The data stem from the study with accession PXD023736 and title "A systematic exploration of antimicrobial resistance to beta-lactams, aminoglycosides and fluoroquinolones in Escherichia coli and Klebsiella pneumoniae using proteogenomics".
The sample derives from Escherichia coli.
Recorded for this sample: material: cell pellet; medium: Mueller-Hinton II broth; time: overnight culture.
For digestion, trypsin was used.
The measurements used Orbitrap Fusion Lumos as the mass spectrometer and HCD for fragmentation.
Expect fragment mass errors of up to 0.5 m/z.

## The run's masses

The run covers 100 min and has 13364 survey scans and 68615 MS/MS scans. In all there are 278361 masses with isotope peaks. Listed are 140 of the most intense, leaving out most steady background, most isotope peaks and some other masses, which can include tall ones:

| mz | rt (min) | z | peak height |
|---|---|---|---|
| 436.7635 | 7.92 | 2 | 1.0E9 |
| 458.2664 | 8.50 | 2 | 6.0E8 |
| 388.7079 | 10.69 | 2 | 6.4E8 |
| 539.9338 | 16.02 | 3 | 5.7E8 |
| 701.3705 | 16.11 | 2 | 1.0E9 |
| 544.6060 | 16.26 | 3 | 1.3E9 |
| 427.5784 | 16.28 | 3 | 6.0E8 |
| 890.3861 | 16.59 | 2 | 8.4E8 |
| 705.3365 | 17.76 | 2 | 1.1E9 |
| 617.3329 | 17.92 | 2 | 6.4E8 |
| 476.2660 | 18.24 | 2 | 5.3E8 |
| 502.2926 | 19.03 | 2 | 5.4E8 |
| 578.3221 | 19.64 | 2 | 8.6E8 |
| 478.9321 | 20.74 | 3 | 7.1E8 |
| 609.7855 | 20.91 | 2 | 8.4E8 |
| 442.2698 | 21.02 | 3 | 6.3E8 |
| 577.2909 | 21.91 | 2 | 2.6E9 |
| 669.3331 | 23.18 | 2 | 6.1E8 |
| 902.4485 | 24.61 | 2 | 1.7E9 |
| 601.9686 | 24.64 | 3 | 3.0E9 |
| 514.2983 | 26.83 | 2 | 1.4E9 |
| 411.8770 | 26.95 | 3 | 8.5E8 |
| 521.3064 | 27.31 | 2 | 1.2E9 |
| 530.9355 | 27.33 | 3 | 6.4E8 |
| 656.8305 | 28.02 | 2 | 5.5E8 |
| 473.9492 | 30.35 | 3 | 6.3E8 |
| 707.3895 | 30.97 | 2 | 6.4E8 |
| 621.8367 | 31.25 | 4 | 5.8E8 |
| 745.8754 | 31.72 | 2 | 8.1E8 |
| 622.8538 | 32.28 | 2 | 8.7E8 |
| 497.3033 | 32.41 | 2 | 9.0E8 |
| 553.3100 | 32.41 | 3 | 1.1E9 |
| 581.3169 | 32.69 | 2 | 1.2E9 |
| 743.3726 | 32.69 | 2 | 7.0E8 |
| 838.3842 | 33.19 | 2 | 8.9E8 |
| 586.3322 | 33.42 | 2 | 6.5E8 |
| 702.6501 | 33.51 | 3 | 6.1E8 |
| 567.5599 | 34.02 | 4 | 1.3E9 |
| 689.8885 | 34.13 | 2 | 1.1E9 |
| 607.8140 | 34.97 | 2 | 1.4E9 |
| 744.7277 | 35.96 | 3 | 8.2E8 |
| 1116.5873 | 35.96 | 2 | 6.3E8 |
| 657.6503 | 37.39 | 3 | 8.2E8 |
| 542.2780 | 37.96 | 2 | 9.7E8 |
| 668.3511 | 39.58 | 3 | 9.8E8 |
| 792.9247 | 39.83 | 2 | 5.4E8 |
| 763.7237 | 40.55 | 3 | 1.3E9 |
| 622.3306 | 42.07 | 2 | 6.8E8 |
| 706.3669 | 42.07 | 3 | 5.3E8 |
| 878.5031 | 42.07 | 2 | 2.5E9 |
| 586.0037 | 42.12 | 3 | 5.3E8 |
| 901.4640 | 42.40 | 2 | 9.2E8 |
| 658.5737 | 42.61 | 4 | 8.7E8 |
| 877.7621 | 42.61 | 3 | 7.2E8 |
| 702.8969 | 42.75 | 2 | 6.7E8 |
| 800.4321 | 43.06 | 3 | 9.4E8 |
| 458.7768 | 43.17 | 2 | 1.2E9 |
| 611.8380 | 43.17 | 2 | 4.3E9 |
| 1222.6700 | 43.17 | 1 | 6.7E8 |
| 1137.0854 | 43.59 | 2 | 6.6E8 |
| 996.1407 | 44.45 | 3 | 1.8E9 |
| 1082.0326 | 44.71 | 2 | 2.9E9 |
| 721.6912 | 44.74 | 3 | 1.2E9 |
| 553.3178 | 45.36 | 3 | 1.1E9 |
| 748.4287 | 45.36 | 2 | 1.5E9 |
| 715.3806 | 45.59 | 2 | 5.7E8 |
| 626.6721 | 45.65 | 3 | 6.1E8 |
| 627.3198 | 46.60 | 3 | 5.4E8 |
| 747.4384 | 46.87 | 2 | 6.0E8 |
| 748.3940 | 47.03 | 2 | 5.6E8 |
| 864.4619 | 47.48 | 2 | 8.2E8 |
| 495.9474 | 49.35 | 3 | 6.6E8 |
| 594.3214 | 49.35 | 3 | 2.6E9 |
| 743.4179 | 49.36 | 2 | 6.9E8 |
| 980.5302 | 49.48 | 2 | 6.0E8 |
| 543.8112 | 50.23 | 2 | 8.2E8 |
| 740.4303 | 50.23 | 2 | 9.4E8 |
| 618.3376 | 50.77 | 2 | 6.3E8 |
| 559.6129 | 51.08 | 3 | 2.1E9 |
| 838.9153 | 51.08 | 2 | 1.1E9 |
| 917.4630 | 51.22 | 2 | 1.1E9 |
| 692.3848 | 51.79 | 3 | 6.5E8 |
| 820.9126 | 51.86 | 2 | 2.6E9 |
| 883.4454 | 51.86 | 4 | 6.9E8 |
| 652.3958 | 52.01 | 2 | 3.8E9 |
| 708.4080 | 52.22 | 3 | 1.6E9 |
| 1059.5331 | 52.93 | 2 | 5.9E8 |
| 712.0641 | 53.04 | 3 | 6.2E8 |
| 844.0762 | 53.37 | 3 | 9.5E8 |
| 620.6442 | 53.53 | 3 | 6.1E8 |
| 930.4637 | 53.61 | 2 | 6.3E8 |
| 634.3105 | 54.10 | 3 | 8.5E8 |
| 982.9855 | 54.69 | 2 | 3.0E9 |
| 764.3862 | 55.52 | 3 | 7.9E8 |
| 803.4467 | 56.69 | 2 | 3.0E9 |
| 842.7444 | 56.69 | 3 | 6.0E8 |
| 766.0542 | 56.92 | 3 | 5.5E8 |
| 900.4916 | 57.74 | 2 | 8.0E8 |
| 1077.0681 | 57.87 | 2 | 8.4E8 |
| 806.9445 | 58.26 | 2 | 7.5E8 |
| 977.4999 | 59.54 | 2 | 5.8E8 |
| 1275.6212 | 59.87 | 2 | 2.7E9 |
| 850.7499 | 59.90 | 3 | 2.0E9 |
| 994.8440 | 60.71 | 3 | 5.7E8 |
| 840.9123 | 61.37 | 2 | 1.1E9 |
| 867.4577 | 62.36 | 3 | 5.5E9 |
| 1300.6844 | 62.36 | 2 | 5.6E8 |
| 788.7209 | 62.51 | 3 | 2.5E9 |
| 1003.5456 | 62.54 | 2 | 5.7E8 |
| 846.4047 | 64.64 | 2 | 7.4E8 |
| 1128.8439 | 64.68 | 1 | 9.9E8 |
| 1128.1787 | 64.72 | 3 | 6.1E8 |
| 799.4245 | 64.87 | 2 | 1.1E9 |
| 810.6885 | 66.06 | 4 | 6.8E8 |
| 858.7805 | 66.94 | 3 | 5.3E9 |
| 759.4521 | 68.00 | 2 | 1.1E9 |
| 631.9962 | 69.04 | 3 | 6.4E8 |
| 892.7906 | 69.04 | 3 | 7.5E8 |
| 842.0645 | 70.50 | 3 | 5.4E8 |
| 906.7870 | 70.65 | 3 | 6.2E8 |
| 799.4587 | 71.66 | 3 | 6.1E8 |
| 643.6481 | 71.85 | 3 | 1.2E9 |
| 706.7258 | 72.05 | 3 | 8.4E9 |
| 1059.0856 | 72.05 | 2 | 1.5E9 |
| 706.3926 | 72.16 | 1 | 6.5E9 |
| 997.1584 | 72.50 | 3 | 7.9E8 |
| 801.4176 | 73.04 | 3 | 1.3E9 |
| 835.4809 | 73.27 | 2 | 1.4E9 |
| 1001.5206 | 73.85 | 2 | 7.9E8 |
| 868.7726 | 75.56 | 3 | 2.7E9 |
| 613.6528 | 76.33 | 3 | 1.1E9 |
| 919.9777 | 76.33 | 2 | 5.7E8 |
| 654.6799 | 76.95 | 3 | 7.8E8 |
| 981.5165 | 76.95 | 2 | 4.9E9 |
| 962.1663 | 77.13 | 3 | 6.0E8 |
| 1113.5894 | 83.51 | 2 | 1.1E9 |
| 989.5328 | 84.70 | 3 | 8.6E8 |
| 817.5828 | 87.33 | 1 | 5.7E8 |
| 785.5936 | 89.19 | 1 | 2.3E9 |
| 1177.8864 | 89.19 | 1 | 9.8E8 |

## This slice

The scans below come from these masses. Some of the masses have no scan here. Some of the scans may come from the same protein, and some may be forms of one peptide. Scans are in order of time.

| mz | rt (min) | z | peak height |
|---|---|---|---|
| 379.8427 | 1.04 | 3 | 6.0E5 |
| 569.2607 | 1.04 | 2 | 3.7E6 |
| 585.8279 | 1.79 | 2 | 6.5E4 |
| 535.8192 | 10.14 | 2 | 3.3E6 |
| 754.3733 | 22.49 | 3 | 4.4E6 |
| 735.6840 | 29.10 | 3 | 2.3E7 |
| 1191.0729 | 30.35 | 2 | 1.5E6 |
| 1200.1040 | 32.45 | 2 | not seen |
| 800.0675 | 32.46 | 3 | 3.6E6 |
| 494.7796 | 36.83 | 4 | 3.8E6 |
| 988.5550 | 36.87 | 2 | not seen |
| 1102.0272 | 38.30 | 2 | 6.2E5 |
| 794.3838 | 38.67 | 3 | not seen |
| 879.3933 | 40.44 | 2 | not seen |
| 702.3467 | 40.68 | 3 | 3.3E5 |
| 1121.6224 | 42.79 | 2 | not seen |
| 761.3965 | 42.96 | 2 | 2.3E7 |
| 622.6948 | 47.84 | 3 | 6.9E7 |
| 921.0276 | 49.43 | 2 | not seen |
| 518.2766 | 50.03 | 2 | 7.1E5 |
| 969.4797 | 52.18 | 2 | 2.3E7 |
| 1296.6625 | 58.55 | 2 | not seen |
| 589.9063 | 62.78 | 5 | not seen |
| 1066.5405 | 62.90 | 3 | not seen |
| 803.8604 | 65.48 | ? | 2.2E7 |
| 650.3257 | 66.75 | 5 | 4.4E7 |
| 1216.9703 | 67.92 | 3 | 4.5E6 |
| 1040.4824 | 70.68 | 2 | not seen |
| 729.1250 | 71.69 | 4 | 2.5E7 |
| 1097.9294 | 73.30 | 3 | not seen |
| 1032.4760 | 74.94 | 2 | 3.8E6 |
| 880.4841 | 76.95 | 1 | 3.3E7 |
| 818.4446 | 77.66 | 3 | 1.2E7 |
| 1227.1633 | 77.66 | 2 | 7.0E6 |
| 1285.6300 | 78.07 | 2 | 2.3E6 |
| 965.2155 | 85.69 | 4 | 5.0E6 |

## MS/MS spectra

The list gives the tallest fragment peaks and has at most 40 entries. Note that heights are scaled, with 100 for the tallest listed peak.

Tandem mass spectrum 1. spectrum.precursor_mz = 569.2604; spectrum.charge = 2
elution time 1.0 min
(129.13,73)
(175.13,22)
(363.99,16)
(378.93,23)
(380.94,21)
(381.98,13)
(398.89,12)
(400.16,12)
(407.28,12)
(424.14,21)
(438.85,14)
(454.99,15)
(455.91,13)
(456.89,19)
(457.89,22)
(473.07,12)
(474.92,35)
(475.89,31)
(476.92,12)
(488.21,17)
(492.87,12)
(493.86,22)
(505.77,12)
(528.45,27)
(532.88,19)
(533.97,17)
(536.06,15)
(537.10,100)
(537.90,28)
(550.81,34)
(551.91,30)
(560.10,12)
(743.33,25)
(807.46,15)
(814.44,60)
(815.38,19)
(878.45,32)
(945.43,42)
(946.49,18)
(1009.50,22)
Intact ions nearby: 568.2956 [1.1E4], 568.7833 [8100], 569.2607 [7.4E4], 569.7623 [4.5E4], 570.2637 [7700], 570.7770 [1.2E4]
Peptide candidates:
  KMAGQM[Oxidation]GNER (confidence 99%)
From: Large ribosomal subunit protein uL3 (rplC, P60440)
Interpreted peaks:
- y1+, 175.13
- y3-H2O+, 400.16
- y4+, 474.92
- prec-H2O++, 560.10
- y7+, 807.46
- y8+, 878.45
- b9-H2O+, 945.43
- b9-H2O+ isotope, 946.49
- y9+, 1009.50

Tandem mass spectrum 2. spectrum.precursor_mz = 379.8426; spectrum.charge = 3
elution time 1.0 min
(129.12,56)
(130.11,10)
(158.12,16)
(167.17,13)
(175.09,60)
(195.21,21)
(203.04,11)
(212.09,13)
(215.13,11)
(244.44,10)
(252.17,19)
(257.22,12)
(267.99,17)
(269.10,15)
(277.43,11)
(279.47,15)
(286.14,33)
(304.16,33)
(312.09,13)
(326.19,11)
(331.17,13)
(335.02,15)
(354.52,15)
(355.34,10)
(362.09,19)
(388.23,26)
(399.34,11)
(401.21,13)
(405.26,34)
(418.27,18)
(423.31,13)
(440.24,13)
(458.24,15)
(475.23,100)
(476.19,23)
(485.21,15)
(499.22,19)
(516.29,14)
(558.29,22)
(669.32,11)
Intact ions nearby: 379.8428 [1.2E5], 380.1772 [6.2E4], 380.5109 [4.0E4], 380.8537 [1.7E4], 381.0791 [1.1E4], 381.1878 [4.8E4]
Peptide candidates:
  KMAGQM[Oxidation]GNER (confidence 99%)
From: Large ribosomal subunit protein uL3 (rplC, P60440)
Interpreted peaks:
- y1-NH3+, 158.12
- y1+, 175.09
- y2-H2O+, 286.14
- y2+, 304.16
- b3+, 331.17
- b4+, 388.23
- y3-NH3+, 401.21
- y3+, 418.27
- y4-NH3+, 458.24
- y4+, 475.23
- y4+ isotope, 476.19
- b5+, 516.29

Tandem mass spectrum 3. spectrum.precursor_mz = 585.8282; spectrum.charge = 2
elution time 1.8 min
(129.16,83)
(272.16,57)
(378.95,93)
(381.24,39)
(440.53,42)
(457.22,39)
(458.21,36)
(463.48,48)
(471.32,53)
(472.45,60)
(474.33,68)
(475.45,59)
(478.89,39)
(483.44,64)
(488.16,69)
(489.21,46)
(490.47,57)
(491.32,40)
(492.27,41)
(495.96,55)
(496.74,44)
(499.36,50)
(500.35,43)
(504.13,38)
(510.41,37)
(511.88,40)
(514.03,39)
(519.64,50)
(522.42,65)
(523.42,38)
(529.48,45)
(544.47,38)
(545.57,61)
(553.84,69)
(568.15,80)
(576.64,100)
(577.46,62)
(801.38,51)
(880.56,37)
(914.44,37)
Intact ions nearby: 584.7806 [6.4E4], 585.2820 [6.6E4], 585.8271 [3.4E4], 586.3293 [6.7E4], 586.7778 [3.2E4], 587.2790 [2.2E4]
Peptide candidates:
  KKLPDDQAQK (confidence 65%)
  anything else (confidence 35%)
From: Bifunctional uridylyltransferase/uridylyl-removing enzyme (glnD, Q8X8Y6), if the peptide is right
Interpreted peaks:
- y4+, 474.33
- prec-H2O++, 576.64
- y7+, 801.38
- y8+, 914.44

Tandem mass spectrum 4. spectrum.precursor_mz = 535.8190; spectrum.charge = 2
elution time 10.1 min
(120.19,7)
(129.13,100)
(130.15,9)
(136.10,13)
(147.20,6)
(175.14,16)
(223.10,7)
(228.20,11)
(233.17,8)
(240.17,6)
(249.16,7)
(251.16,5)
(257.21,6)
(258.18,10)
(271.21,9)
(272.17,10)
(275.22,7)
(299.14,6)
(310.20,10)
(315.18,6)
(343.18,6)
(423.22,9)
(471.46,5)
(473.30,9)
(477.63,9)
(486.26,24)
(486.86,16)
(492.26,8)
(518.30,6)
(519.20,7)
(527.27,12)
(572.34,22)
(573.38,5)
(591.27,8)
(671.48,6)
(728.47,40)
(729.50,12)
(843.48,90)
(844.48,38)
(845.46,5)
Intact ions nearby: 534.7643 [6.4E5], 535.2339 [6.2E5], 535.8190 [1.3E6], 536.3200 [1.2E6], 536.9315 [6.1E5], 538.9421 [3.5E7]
Peptide candidates:
  VKDGVVQLRG (confidence 99%)
From: Nitrite reductase (NADH) small subunit (nirD, P0A9I9)
Interpreted peaks:
- b2+, 228.20
- a3+, 315.18
- b3+, 343.18
- y4+, 473.30
- y9++, 486.26
- y5+, 572.34
- y5+ isotope, 573.38
- y6+, 671.48
- y7+, 728.47
- y7+ isotope, 729.50
- y8+, 843.48
- y8+ isotope, 844.48

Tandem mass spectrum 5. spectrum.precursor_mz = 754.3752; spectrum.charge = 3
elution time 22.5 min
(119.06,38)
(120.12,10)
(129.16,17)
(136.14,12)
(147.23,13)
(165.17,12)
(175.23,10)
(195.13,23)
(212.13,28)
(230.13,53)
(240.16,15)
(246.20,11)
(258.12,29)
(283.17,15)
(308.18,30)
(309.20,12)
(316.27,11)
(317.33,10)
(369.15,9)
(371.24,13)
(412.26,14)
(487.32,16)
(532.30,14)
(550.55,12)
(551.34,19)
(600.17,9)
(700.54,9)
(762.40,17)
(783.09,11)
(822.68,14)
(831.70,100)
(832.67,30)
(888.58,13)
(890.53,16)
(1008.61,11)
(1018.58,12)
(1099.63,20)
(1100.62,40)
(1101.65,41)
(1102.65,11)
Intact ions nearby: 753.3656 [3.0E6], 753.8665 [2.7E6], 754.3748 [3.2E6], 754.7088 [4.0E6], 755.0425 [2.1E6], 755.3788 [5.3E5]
Peptide candidates:
  TQQEIPNAETMKQTESQAVK (confidence 99%)
From: a variant or close relative of Uridine phosphorylase (udp, P12758)
Interpreted peaks:
- y1-H2O+, 129.16
- y1+, 147.23
- b2-H2O+, 212.13
- b2+, 230.13
- y2+, 246.20
- b4+, 487.32
- y5+, 532.30
- y7+, 762.40
- y14++, 783.09
- y15-H2O++, 822.68
- y15++, 831.70
- y8+, 890.53
- b18++, 1008.61
- y9+, 1018.58

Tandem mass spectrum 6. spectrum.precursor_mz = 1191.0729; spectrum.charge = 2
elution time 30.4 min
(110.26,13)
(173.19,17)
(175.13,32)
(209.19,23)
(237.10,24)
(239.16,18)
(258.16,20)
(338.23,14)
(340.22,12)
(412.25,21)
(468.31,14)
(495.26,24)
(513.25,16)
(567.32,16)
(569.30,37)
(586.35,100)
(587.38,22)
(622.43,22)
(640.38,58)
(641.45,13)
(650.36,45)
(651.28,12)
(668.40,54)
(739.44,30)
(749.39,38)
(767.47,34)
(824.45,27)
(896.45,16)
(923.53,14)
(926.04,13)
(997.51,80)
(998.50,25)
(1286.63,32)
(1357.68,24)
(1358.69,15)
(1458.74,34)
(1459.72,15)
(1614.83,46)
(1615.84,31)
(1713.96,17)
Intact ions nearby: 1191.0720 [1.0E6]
Peptide candidates:
  SIGATTHVGVTASSDTFYPGQER (confidence 99%)
From: Uridine phosphorylase (udp, P12758)
Interpreted peaks:
- immonium H, 110.26
- a2+, 173.19
- y1+, 175.13
- b3+, 258.16
- b5-H2O+, 412.25
- b6-H2O+, 513.25
- y5-NH3+, 569.30
- y5+, 586.35
- y5+ isotope, 587.38
- a7+, 640.38
- b7-H2O+, 650.36
- b7-H2O+ isotope, 651.28
- b7+, 668.40
- a8+, 739.44
- y6+, 749.39
- b8+, 767.47
- b9+, 824.45
- y7+, 896.45
- b10+, 923.53
- y17++, 926.04
- y8+, 997.51
- y8+ isotope, 998.50
- y11+, 1286.63
- y12+, 1357.68
- y12+ isotope, 1358.69
- y13+, 1458.74
- y13+ isotope, 1459.72
- y15+, 1614.83
- y15+ isotope, 1615.84
- y16+, 1713.96

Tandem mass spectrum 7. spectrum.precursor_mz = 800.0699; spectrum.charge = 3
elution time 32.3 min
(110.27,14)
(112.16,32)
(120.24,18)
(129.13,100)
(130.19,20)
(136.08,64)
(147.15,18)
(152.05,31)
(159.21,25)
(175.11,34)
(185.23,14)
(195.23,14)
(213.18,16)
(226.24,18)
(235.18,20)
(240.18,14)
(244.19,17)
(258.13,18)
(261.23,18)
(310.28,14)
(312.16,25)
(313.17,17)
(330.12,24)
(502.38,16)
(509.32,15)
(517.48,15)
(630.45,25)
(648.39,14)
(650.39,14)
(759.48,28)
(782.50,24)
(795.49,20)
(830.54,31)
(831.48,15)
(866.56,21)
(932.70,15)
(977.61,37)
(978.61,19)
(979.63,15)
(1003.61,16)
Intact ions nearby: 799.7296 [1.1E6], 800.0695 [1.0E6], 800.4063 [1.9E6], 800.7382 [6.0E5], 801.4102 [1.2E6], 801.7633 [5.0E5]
Peptide candidates:
  ALQSHLNSVSATWHAFGQTTNK (confidence 90%)
From: HTH-type transcriptional repressor NanR (nanR, Q8X4W4)
Interpreted peaks:
- immonium H, 110.27
- immonium F, 120.24
- y1-H2O+, 129.13
- y1+, 147.15
- immonium W, 159.21
- b2+, 185.23
- y2-NH3+, 244.19
- y2+, 261.23
- y9++, 502.38
- a5+, 509.32
- y6-H2O+, 630.45
- y6+, 648.39
- b6+, 650.39
- y7+, 795.49
- y8+, 866.56
- y9+, 1003.61

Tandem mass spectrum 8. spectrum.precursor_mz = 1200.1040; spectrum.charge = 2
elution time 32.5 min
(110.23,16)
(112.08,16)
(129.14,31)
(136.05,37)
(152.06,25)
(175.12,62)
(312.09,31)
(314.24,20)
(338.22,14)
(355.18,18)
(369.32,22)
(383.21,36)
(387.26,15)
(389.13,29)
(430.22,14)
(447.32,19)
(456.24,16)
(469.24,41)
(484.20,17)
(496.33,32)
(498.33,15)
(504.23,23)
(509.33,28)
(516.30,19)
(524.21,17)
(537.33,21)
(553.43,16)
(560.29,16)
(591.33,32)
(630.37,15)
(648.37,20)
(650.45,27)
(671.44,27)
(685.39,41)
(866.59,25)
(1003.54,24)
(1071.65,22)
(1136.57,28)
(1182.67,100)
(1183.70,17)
Peptide candidates:
  ALQSHLNSVSATWHAFGQTTNK selected as M+1 (confidence 90%)
From: HTH-type transcriptional repressor NanR (nanR, Q8X4W4)
Interpreted peaks:
- immonium H, 110.23
- y1-H2O+, 129.14
- b4-NH3+, 383.21
- a5+, 509.33
- b5+, 537.33
- y5+, 591.33
- y6-H2O+, 630.37
- y6+, 648.37
- b6+, 650.45
- y8+, 866.59
- y9+, 1003.54

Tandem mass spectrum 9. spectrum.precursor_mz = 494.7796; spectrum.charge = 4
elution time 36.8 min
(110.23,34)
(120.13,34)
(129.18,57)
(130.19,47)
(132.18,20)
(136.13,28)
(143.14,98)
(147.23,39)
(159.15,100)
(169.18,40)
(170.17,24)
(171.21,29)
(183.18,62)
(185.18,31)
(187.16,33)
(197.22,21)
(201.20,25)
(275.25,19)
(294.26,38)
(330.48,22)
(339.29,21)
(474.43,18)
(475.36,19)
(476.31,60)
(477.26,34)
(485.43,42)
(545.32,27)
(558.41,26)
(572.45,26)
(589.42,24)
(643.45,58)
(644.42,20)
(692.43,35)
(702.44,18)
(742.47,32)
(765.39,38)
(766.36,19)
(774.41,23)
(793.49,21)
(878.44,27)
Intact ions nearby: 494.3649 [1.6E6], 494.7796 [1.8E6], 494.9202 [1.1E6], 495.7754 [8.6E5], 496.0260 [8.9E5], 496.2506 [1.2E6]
Peptide candidates:
  GLIAEHQGELWVASPLKK (confidence 90%)
From: Nitrite reductase (NADH) small subunit (nirD, P0A9I9)
Interpreted peaks:
- immonium H, 110.23
- y1-H2O+, 129.18
- a2+, 143.14
- y1+, 147.23
- immonium W, 159.15
- b2+, 171.21
- y2+, 275.25
- y4+, 485.43
- y5+, 572.45
- y6+, 643.45
- y6+ isotope, 644.42
- y7+, 742.47

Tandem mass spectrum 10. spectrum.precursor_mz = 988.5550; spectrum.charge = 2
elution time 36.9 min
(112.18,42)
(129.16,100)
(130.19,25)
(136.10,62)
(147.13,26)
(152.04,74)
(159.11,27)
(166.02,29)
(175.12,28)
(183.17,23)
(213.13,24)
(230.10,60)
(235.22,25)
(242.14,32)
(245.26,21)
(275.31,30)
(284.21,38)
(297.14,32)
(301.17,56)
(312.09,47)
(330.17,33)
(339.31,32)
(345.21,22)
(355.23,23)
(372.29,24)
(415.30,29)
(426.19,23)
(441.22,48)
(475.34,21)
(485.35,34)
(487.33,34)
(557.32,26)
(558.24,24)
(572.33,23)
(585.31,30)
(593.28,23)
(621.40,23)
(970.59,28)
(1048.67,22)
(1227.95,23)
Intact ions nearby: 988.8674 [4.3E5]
The same neutral mass as scan 9, at another charge and at about the same time. Shared peaks include scan 9's y1+, y2+, y4+ and y5+.
Peptide candidates:
  GLIAEHQGELWVASPLKK (confidence 99%)
From: Nitrite reductase (NADH) small subunit (nirD, P0A9I9)
Interpreted peaks:
- y1-H2O+, 129.16
- y1+, 147.13
- immonium W, 159.11
- y2+, 275.31
- b3+, 284.21
- b4+, 355.23
- y4+, 485.35
- y5+, 572.33
- a6+, 593.28
- b6+, 621.40
- b10+, 1048.67
- y11+, 1227.95

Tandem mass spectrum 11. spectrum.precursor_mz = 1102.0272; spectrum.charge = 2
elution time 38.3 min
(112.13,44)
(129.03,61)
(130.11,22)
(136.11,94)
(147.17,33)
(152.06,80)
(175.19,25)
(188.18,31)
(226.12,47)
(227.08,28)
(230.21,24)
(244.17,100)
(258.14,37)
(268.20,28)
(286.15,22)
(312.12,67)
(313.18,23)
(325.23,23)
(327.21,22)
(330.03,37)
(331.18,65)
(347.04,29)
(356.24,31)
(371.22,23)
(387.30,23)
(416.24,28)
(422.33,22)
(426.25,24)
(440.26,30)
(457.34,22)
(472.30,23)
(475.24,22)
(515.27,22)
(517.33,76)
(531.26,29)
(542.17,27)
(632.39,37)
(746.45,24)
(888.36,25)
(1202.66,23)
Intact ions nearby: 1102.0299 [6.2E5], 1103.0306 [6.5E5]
Peptide candidates:
  GSMASVAFHLNTQLNN[Deamidated]GESPK (confidence 90%)
From: ADP-L-glycero-D-manno-heptose-6-epimerase (hldD, P67911)
Interpreted peaks:
- y1-H2O+, 129.03
- y1+, 147.17
- y2-H2O+, 226.12
- y2+, 244.17
- b3-H2O+, 258.14
- y3+, 331.18
- b4+, 347.04
- b5-H2O+, 416.24
- b6-H2O+, 515.27
- y5+, 517.33
- y6+, 632.39
- y7+, 746.45
- b9+, 888.36
- y11+, 1202.66

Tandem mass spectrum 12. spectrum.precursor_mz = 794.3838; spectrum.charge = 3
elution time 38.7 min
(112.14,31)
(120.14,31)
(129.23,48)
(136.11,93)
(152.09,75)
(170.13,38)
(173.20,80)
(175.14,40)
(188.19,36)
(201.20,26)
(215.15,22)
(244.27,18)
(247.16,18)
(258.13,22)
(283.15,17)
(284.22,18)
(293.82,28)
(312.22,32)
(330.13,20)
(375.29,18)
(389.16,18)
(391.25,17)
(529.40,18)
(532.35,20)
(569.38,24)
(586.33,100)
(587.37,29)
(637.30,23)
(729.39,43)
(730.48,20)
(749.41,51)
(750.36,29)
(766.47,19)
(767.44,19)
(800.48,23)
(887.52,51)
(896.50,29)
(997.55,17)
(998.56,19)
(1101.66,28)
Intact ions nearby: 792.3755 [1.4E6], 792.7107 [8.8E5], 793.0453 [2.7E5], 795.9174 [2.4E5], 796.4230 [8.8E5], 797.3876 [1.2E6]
The same neutral mass as scan 6, at another charge, but 8 min later. Shared peaks include scan 6's b3+, b8+, y1+, y5+, y6+, y7+ and y8+.
Peptide candidates:
  SIGATTHVGVTASSDTFYPGQER (confidence 90%)
From: Uridine phosphorylase (udp, P12758)
Interpreted peaks:
- immonium F, 120.14
- immonium Y, 136.11
- a2+, 173.20
- y1+, 175.14
- b2+, 201.20
- b3+, 258.13
- y5++, 293.82
- y6++ or b8-H2O++, 375.29
- y5-NH3+, 569.38
- y5+, 586.33
- y5+ isotope, 587.37
- y6+, 749.41
- y6+ isotope, 750.36
- b8+, 767.44
- y7+, 896.50
- y8+, 997.55

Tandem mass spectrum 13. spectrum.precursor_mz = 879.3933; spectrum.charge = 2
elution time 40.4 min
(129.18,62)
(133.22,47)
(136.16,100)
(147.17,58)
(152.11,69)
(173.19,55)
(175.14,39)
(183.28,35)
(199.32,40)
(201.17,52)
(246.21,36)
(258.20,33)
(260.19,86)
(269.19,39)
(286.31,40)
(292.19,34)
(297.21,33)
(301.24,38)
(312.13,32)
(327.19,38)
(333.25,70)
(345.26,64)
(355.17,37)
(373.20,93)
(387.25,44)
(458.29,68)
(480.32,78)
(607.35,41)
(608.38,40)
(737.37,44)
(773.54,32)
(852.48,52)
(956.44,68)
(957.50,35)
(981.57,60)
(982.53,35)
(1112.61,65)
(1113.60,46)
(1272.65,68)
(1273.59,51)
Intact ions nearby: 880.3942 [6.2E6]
Peptide candidates:
  LSDGLC[Carbamidomethyl]MEDEQFSVK (confidence 99%)
From: Nitrite reductase (NADH) small subunit (nirD, P0A9I9)
Interpreted peaks:
- y1-H2O+, 129.18
- y1+, 147.17
- a2+, 173.19
- b2+, 201.17
- y2+, 246.21
- y3+, 333.25
- a4+, 345.26
- b4-H2O+, 355.17
- b4+, 373.20
- a5+, 458.29
- y4+, 480.32
- y6+, 737.37
- y7+, 852.48
- y8+, 981.57
- y8+ isotope, 982.53
- y9+, 1112.61
- y9+ isotope, 1113.60
- y10+, 1272.65
- y10+ isotope, 1273.59

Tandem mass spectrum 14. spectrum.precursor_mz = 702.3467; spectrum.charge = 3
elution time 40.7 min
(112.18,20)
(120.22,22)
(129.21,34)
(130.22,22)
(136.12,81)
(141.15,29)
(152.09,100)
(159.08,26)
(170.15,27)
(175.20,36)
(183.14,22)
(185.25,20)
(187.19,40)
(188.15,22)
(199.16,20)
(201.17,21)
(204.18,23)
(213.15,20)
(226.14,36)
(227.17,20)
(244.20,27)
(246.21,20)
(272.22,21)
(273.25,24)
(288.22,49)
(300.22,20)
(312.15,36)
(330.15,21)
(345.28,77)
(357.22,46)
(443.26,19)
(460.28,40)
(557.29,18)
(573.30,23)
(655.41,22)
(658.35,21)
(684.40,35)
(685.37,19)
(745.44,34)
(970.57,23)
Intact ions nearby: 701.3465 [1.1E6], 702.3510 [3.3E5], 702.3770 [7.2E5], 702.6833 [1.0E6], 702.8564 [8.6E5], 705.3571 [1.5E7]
Peptide candidates:
  WLGDAFDNGISAEQLIEAR (confidence 40%)
  anything else (confidence 60%)
From: Bifunctional uridylyltransferase/uridylyl-removing enzyme (glnD, Q8X8Y6), if the peptide is right
Interpreted peaks:
- immonium F, 120.22
- immonium W, 159.08
- y1+, 175.20
- y2+, 246.21
- a2+ or b5++, 272.22
- b2+, 300.22
- b3+, 357.22

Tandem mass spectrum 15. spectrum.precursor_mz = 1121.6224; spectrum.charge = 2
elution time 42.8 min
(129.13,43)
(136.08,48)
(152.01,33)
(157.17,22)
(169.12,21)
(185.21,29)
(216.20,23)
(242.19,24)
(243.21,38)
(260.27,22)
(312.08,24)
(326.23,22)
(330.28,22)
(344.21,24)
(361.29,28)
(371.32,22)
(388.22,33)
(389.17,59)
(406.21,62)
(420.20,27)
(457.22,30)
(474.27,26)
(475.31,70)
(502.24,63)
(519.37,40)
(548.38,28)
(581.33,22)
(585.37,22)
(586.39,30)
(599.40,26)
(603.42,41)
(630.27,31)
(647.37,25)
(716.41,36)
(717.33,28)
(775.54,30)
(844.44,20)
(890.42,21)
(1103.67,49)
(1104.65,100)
Peptide candidates:
  ALNDKGITDILVVDNLKDGTK (confidence 90%)
From: ADP-L-glycero-D-manno-heptose-6-epimerase (hldD, P67911)
Interpreted peaks:
- y1-H2O+, 129.13
- a2+, 157.17
- b2+, 185.21
- y4+, 420.20
- y5+, 548.38
- b6-H2O+, 581.33
- b6+, 599.40
- y7+, 775.54
- y8+, 890.42

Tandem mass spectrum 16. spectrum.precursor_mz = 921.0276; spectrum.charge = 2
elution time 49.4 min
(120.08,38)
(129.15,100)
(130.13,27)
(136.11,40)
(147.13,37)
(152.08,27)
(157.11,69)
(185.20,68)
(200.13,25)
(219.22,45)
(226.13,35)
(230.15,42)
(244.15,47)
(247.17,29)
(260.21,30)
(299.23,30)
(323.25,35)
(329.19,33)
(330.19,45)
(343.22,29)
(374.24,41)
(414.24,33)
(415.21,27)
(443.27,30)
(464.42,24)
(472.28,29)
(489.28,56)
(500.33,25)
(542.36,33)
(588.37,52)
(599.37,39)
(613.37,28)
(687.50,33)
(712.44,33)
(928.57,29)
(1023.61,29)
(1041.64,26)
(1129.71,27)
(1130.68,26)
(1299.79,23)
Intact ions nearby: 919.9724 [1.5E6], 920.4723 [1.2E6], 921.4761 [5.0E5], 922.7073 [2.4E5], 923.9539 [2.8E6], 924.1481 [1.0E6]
Compared with scan 15, the neutral mass is about 401.19 Da lighter. Recurring here: scan 15's b2+ and b6+. Shifted by that mass: scan 15's y5+ to 147.13 (y1+ here), y7+ to 374.24 (y3+ here), y8+ to 489.28 (y4+ here).
Peptide candidates:
  ALNDKGITDILVVDNLK (confidence 99%)
From: ADP-L-glycero-D-manno-heptose-6-epimerase (hldD, P67911)
Interpreted peaks:
- y1-H2O+, 129.15
- y1+, 147.13
- a2+, 157.11
- b2+, 185.20
- y2+, 260.21
- b3+, 299.23
- y3+, 374.24
- b4+, 414.24
- y4-NH3+, 472.28
- y4+, 489.28
- b5+, 542.36
- y5+, 588.37
- b6+, 599.37
- y6+, 687.50
- b7+, 712.44
- b9+, 928.57
- b10-H2O+, 1023.61
- b10+, 1041.64
- y10+, 1129.71
- y12+, 1299.79

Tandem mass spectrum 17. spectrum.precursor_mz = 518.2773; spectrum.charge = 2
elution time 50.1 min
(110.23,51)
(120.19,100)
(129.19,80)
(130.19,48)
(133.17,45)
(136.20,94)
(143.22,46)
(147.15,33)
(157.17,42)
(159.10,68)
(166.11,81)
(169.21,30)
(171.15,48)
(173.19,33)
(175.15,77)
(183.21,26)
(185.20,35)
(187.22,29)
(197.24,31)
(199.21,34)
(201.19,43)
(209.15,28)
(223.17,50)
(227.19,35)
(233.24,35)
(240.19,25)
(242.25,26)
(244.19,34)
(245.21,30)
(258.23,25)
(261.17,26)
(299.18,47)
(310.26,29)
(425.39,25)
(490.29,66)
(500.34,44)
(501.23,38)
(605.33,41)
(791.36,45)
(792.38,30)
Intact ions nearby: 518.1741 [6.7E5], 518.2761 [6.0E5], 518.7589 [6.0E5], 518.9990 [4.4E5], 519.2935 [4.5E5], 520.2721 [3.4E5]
Peptide candidates:
  KIEYTPER (confidence 45%)
  anything else (confidence 55%)
From: Prophage protein (AU473_15130, A0AAN1AKX7), if the peptide is right
Interpreted peaks:
- immonium Y, 136.20
- y1-H2O+, 157.17
- y1+, 175.15
- b2+, 242.25

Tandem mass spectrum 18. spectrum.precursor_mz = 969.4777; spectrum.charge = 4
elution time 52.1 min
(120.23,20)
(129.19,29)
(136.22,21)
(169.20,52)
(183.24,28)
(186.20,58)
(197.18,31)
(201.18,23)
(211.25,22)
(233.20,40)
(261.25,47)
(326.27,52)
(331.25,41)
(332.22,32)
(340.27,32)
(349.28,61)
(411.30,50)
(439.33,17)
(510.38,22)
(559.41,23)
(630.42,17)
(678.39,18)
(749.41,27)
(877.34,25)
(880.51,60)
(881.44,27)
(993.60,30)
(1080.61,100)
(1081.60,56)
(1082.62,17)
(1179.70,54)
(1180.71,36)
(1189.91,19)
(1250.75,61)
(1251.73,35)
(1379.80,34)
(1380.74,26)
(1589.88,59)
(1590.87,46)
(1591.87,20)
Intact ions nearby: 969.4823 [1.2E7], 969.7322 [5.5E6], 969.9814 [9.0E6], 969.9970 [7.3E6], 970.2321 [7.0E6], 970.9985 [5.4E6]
Peptide candidates:
  FLAETDQGPVPVEITAVEDDHVVVDGN[Deamidated]HM[Oxidation]LAGQNLK (confidence 15%)
  FLAETDQGPVPVEITAVEDDHVVVDGNHM[Oxidation]LAGQNLK selected as M+1 (confidence 10%)
  FLAETDQ[Deamidated]GPVPVEITAVEDDHVVVDGNHM[Oxidation]LAGQNLK (confidence 10%)
  anything else (confidence 65%)
From: FKBP-type peptidyl-prolyl cis-trans isomerase SlyD (slyD, P0A9L1), if the peptide is right
Interpreted peaks for the first candidate:
- immonium F, 120.23
- y1-H2O+, 129.19
- a2+, 233.20
- b2+, 261.25
- y5+, 559.41
- y6+, 630.42
- y22++, 1189.91

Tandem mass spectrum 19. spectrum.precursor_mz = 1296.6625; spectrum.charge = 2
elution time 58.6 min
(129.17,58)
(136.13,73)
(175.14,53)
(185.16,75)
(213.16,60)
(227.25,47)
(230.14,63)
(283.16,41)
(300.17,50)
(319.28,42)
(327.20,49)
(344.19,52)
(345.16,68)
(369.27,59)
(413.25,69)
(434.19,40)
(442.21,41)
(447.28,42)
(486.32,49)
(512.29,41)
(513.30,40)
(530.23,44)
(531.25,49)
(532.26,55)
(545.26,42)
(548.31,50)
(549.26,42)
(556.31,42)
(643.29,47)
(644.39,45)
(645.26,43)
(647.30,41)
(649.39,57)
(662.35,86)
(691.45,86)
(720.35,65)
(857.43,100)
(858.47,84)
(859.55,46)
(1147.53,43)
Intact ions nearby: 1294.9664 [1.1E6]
Peptide candidates: not identified

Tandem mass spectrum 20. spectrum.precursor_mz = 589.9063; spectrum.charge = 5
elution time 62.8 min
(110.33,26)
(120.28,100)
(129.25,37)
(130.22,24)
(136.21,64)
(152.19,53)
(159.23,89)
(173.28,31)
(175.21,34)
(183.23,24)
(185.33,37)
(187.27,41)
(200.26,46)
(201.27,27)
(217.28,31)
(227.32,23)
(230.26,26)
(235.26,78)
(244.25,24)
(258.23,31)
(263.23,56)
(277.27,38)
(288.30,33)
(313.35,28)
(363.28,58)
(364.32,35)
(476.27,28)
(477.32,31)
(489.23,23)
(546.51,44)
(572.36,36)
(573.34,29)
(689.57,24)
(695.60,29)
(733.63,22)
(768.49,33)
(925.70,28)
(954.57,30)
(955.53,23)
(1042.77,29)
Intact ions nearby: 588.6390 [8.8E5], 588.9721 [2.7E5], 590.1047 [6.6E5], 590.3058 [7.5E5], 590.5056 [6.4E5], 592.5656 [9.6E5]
Peptide candidates:
  FDAWAATVPHTIGNPLYHWTHLELR (confidence 90%)
From: Uronate isomerase (uxaC, Q8XAI7)
Interpreted peaks:
- immonium H, 110.33
- immonium F, 120.28
- immonium Y, 136.21
- immonium W, 159.23
- y1+, 175.21
- a2+, 235.26
- b2+, 263.23
- y2+, 288.30
- y17+++, 695.60
- y6+, 768.49
- y15++, 925.70
- y7+, 954.57
- y7+ isotope, 955.53
- y17++, 1042.77

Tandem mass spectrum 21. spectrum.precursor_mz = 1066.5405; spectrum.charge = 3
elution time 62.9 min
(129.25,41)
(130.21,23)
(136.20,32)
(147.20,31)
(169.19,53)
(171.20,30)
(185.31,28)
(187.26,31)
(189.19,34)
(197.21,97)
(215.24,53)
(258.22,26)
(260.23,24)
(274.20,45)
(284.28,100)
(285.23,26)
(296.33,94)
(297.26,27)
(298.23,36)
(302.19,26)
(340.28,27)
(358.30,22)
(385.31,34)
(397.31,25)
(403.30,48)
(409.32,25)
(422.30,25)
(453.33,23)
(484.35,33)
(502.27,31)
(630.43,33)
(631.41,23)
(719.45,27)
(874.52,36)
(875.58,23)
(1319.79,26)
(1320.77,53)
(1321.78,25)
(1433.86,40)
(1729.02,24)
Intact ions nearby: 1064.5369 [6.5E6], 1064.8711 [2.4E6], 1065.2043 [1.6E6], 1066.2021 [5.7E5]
Peptide candidates: unknown

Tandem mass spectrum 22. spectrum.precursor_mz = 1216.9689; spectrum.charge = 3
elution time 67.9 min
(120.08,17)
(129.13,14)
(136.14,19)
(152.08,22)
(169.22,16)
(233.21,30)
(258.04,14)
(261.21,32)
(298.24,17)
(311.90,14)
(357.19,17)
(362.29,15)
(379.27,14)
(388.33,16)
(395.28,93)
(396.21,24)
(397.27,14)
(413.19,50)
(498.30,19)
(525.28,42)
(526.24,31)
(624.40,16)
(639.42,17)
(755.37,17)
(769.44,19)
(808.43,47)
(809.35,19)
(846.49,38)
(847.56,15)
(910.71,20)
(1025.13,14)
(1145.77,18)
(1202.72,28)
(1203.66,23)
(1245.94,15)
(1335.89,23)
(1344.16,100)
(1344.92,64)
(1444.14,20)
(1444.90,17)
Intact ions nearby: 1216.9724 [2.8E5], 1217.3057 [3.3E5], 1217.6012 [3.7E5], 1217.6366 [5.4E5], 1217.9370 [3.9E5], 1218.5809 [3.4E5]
Peptide candidates:
  IFTEDGVSIPVTVIEVEAN[Deamidated]RVTQVKDLANDGYR (confidence 20%)
  IFTEDGVSIPVTVIEVEANRVTQ[Deamidated]VKDLANDGYR (confidence 10%)
  IFTEDGVSIPVTVIEVEANRVTQVKDLANDGYR selected as M+1 (confidence 10%)
  anything else (confidence 60%)
From: Large ribosomal subunit protein uL3 (rplC, P60440), if the peptide is right
Interpreted peaks for the first candidate:
- immonium F, 120.08
- immonium Y, 136.14
- a2+, 233.21
- b2+, 261.21
- b3+, 362.29
- y3+, 395.28
- y3+ isotope, 396.21
- y5+, 624.40
- y7+, 808.43
- y7+ isotope, 809.35
- y18++, 1025.13
- y22++, 1245.94
- y24++, 1344.16
- y26++, 1444.14

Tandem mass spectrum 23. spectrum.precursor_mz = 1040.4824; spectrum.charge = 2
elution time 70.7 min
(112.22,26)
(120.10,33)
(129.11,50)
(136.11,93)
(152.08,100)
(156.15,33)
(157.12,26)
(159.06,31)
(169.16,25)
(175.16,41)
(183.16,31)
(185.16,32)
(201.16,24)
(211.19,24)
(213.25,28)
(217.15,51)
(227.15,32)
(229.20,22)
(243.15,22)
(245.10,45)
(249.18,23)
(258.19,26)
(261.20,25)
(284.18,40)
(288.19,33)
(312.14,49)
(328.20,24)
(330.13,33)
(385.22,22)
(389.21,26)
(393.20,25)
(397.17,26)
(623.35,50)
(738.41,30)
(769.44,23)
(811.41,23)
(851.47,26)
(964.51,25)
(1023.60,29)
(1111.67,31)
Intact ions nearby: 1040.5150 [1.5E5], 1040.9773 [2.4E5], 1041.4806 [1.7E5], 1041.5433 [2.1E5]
Peptide candidates:
  M[Oxidation]TPFMTEDFLLDTEFAR (confidence 75%)
  MTPFM[Oxidation]TEDFLLDTEFAR (confidence 15%)
The fragments leave the site open.
From: Uronate isomerase (uxaC, Q8XAI7)
Interpreted peaks for the first candidate:
- y1+, 175.16
- y2-NH3+, 229.20
- b2+, 249.18
- b3-H2O+, 328.20
- y3+, 393.20
- y5+, 623.35
- y6+, 738.41
- y7+, 851.47
- y8+, 964.51
- y9+, 1111.67

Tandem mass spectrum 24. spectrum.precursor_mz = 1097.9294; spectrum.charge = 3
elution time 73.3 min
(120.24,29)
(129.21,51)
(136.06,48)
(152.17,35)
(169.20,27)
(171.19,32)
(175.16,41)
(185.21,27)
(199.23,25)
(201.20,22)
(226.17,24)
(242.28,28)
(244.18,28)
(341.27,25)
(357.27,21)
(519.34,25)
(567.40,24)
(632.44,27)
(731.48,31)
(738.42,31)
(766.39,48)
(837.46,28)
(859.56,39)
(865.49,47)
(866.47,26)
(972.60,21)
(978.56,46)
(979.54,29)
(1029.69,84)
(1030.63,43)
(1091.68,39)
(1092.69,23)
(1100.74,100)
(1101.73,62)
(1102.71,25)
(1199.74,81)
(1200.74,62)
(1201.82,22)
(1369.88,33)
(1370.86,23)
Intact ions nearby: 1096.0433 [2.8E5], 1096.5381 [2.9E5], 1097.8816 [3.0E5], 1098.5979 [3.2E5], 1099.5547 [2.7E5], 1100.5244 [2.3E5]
Peptide candidates:
  IGAENSGHVILLDKTTTGDGIVAGLQVLAAMAR (confidence 99%)
From: Phosphoglucosamine mutase (glmM, P31120)
Interpreted peaks:
- b2+, 171.19
- y1+, 175.16
- b3+, 242.28
- y5+, 519.34
- y6+, 632.44
- y7+, 731.48
- a8+, 738.42
- b8+, 766.39
- a9+, 837.46
- y8+, 859.56
- b9+, 865.49
- b9+ isotope, 866.47
- y9+, 972.60
- b10+, 978.56
- b10+ isotope, 979.54
- y10+, 1029.69
- y10+ isotope, 1030.63
- b11+, 1091.68
- b11+ isotope, 1092.69
- y11+, 1100.74
- y11+ isotope, 1101.73
- y12+, 1199.74
- y12+ isotope, 1200.74
- y14+, 1369.88
- y14+ isotope, 1370.86

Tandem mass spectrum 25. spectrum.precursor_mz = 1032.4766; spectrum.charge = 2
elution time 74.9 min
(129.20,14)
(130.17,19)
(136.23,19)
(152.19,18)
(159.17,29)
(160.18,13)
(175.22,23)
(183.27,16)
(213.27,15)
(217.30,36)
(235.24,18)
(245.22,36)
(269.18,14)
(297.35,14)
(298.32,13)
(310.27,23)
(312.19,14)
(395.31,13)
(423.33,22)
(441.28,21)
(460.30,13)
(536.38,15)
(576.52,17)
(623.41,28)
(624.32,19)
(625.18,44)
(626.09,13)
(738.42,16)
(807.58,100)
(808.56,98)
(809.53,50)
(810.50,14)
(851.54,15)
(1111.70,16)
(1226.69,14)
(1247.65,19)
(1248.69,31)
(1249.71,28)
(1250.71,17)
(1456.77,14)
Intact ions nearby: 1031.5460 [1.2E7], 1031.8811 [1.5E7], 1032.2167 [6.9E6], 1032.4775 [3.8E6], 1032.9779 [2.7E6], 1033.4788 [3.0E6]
Peptide candidates:
  MTPFMTEDFLLDTEFAR (confidence 90%)
From: Uronate isomerase (uxaC, Q8XAI7)
Interpreted peaks:
- y1+, 175.22
- b3-H2O+, 312.19
- y5+, 623.41
- y6+, 738.42
- y7+, 851.54
- y9+, 1111.70
- y10+, 1226.69
- y12+, 1456.77

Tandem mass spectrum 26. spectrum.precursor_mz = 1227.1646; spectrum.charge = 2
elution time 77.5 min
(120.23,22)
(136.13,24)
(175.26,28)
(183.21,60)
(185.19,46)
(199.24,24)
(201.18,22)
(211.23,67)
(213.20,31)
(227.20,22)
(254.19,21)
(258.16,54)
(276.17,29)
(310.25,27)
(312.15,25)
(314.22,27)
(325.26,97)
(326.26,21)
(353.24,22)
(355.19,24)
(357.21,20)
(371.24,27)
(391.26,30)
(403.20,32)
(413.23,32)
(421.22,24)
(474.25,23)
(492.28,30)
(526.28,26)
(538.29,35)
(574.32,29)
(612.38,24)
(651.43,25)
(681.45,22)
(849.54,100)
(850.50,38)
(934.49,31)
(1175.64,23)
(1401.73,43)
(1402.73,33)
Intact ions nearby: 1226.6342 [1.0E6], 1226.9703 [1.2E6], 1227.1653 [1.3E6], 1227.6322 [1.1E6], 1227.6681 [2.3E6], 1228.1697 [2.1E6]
Peptide candidates:
  VIPLNPDGTLQLETLPTLFDEK (confidence 90%)
From: Cysteine desulfurase (sufS, Q7ADI4)
Interpreted peaks:
- immonium F, 120.23
- a2+, 185.19
- b2+, 213.20
- y2-H2O+, 258.16
- y2+, 276.17
- b3+, 310.25
- y3+, 391.26
- y4+, 538.29
- y5+, 651.43
- y7+, 849.54
- y7+ isotope, 850.50
- y10-NH3+, 1175.64

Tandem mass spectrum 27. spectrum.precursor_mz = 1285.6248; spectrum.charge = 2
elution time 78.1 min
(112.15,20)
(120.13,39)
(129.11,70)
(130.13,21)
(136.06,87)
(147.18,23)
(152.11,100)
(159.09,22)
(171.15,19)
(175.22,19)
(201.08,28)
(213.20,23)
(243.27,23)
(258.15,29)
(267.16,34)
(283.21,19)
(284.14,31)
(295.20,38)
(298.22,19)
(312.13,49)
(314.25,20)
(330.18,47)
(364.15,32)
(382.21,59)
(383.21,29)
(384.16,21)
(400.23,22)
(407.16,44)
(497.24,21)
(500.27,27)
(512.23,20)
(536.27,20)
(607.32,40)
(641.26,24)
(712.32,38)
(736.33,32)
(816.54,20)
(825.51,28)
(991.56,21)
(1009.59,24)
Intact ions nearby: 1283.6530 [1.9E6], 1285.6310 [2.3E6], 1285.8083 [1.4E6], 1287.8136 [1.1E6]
Peptide candidates:
  FFSIDGTKLPDAVEEAIEAEMEK selected as M+1 (confidence 90%)
From: Phosphoglucosamine mutase (glmM, P31120)
Interpreted peaks:
- y1-H2O+, 129.11
- y1+, 147.18
- y2-H2O+, 258.15
- a2+, 267.16
- b2+, 295.20
- b3-H2O+, 364.15
- b3+, 382.21
- y3+, 407.16
- y4+, 536.27
- y5+, 607.32
- y6+, 736.33
- b15++, 825.51
- b9-H2O+, 991.56
- b9+, 1009.59

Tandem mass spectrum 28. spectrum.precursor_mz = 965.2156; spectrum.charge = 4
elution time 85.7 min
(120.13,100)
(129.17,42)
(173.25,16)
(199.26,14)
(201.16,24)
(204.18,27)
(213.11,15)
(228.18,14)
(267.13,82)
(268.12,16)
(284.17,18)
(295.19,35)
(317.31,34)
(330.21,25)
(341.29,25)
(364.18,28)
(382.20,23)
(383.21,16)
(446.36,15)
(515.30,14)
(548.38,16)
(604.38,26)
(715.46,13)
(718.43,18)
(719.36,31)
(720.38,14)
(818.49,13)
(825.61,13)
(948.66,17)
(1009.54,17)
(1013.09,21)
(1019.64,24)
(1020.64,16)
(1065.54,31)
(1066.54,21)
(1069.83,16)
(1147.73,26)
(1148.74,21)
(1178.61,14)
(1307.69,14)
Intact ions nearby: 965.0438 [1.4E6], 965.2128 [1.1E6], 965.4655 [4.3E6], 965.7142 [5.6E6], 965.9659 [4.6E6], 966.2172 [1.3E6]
Peptide candidates:
  FFSIDGTKLPDAVEEAIEAEMEKEISC[Carbamidomethyl]VDSAELGK (confidence 99%)
From: Phosphoglucosamine mutase (glmM, P31120)
Interpreted peaks:
- immonium F, 120.13
- y1-H2O+, 129.17
- y2+, 204.18
- a2+, 267.13
- b2+, 295.19
- y3+, 317.31
- b3-H2O+, 364.18
- b3+, 382.20
- y4+, 446.36
- y6+, 604.38
- y13++, 718.43
- y7+, 719.36
- y7+ isotope, 720.38
- y8+, 818.49
- b15++, 825.61
- y17++, 948.66
- b9+, 1009.54
- y18++, 1013.09
- y10+, 1065.54
- y10+ isotope, 1066.54
- y19++, 1069.83
- b21++, 1147.73
- y11+, 1178.61
- y12+, 1307.69

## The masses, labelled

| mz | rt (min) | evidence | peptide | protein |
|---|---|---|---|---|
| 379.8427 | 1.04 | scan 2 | KMAGQM[Oxidation]GNER | rplC |
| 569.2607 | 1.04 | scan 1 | KMAGQM[Oxidation]GNER | rplC |
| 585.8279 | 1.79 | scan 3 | KKLPDDQAQK (uncertain) | glnD, if the peptide is right |
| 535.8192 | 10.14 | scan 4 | VKDGVVQLRG | nirD |
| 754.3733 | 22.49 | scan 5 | TQQEIPNAETMKQTESQAVK | a variant or close relative of udp |
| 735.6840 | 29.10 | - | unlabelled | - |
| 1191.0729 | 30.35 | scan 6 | SIGATTHVGVTASSDTFYPGQER | udp |
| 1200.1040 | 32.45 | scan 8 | ALQSHLNSVSATWHAFGQTTNK selected as M+1 | nanR |
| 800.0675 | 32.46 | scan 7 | ALQSHLNSVSATWHAFGQTTNK | nanR |
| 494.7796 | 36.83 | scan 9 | GLIAEHQGELWVASPLKK | nirD |
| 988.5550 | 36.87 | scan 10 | GLIAEHQGELWVASPLKK | nirD |
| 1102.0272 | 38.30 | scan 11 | GSMASVAFHLNTQLNN[Deamidated]GESPK | hldD |
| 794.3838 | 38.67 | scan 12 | SIGATTHVGVTASSDTFYPGQER | udp |
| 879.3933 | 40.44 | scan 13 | LSDGLC[Carbamidomethyl]MEDEQFSVK | nirD |
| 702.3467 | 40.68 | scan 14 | WLGDAFDNGISAEQLIEAR (only a guess) | glnD, if the peptide is right |
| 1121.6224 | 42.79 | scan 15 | ALNDKGITDILVVDNLKDGTK | hldD |
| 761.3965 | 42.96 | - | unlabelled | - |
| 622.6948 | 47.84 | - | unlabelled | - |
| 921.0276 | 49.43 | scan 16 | ALNDKGITDILVVDNLK | hldD |
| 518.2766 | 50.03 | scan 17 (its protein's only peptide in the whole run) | KIEYTPER (only a guess) | Prophage protein (A0AAN1AKX7), if the peptide is right (rests on one peptide) |
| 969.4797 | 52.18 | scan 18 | FLAETDQGPVPVEITAVEDDHVVVDGN[Deamidated]HM[Oxidation]LAGQNLK (only a guess) | slyD, if the peptide is right |
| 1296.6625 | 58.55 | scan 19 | unlabelled | - |
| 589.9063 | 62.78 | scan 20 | FDAWAATVPHTIGNPLYHWTHLELR | uxaC |
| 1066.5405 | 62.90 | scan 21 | unlabelled | - |
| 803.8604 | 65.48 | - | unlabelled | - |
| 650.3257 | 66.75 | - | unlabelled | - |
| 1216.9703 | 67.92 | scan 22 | IFTEDGVSIPVTVIEVEAN[Deamidated]RVTQVKDLANDGYR (only a guess) | rplC, if the peptide is right |
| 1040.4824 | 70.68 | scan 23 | M[Oxidation]TPFMTEDFLLDTEFAR (site uncertain) | uxaC |
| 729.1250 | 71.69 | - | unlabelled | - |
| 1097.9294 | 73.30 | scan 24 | IGAENSGHVILLDKTTTGDGIVAGLQVLAAMAR | glmM |
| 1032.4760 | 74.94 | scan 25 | MTPFMTEDFLLDTEFAR | uxaC |
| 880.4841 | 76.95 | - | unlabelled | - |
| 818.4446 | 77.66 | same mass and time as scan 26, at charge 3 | VIPLNPDGTLQLETLPTLFDEK | sufS |
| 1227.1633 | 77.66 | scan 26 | VIPLNPDGTLQLETLPTLFDEK | sufS |
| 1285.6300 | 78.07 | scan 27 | FFSIDGTKLPDAVEEAIEAEMEK selected as M+1 | glmM |
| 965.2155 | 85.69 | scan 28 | FFSIDGTKLPDAVEEAIEAEMEKEISC[Carbamidomethyl]VDSAELGK | glmM |

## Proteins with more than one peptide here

- Scans 4, 9, 10 and 13: 3 peptides of Nitrite reductase (NADH) small subunit (nirD, P0A9I9). These scans cover residues 57-74, 79-93 and 99-108 of its 108 residues.
- Scans 5, 6 and 12: 2 peptides of Uridine phosphorylase (udp, P12758) or of its close relatives.
- Scans 11, 15 and 16: 3 peptides of ADP-L-glycero-D-manno-heptose-6-epimerase (hldD, P67911). These scans cover residues 18-38 and 179-199 of its 310 residues.
- Scans 20, 23 and 25: 2 peptides of Uronate isomerase (uxaC, Q8XAI7). These scans cover residues 1-17 and 85-109 of its 470 residues.
- Scans 24, 27 and 28: 3 peptides of Phosphoglucosamine mutase (glmM, P31120). These scans cover residues 113-147 and 322-354 of its 445 residues.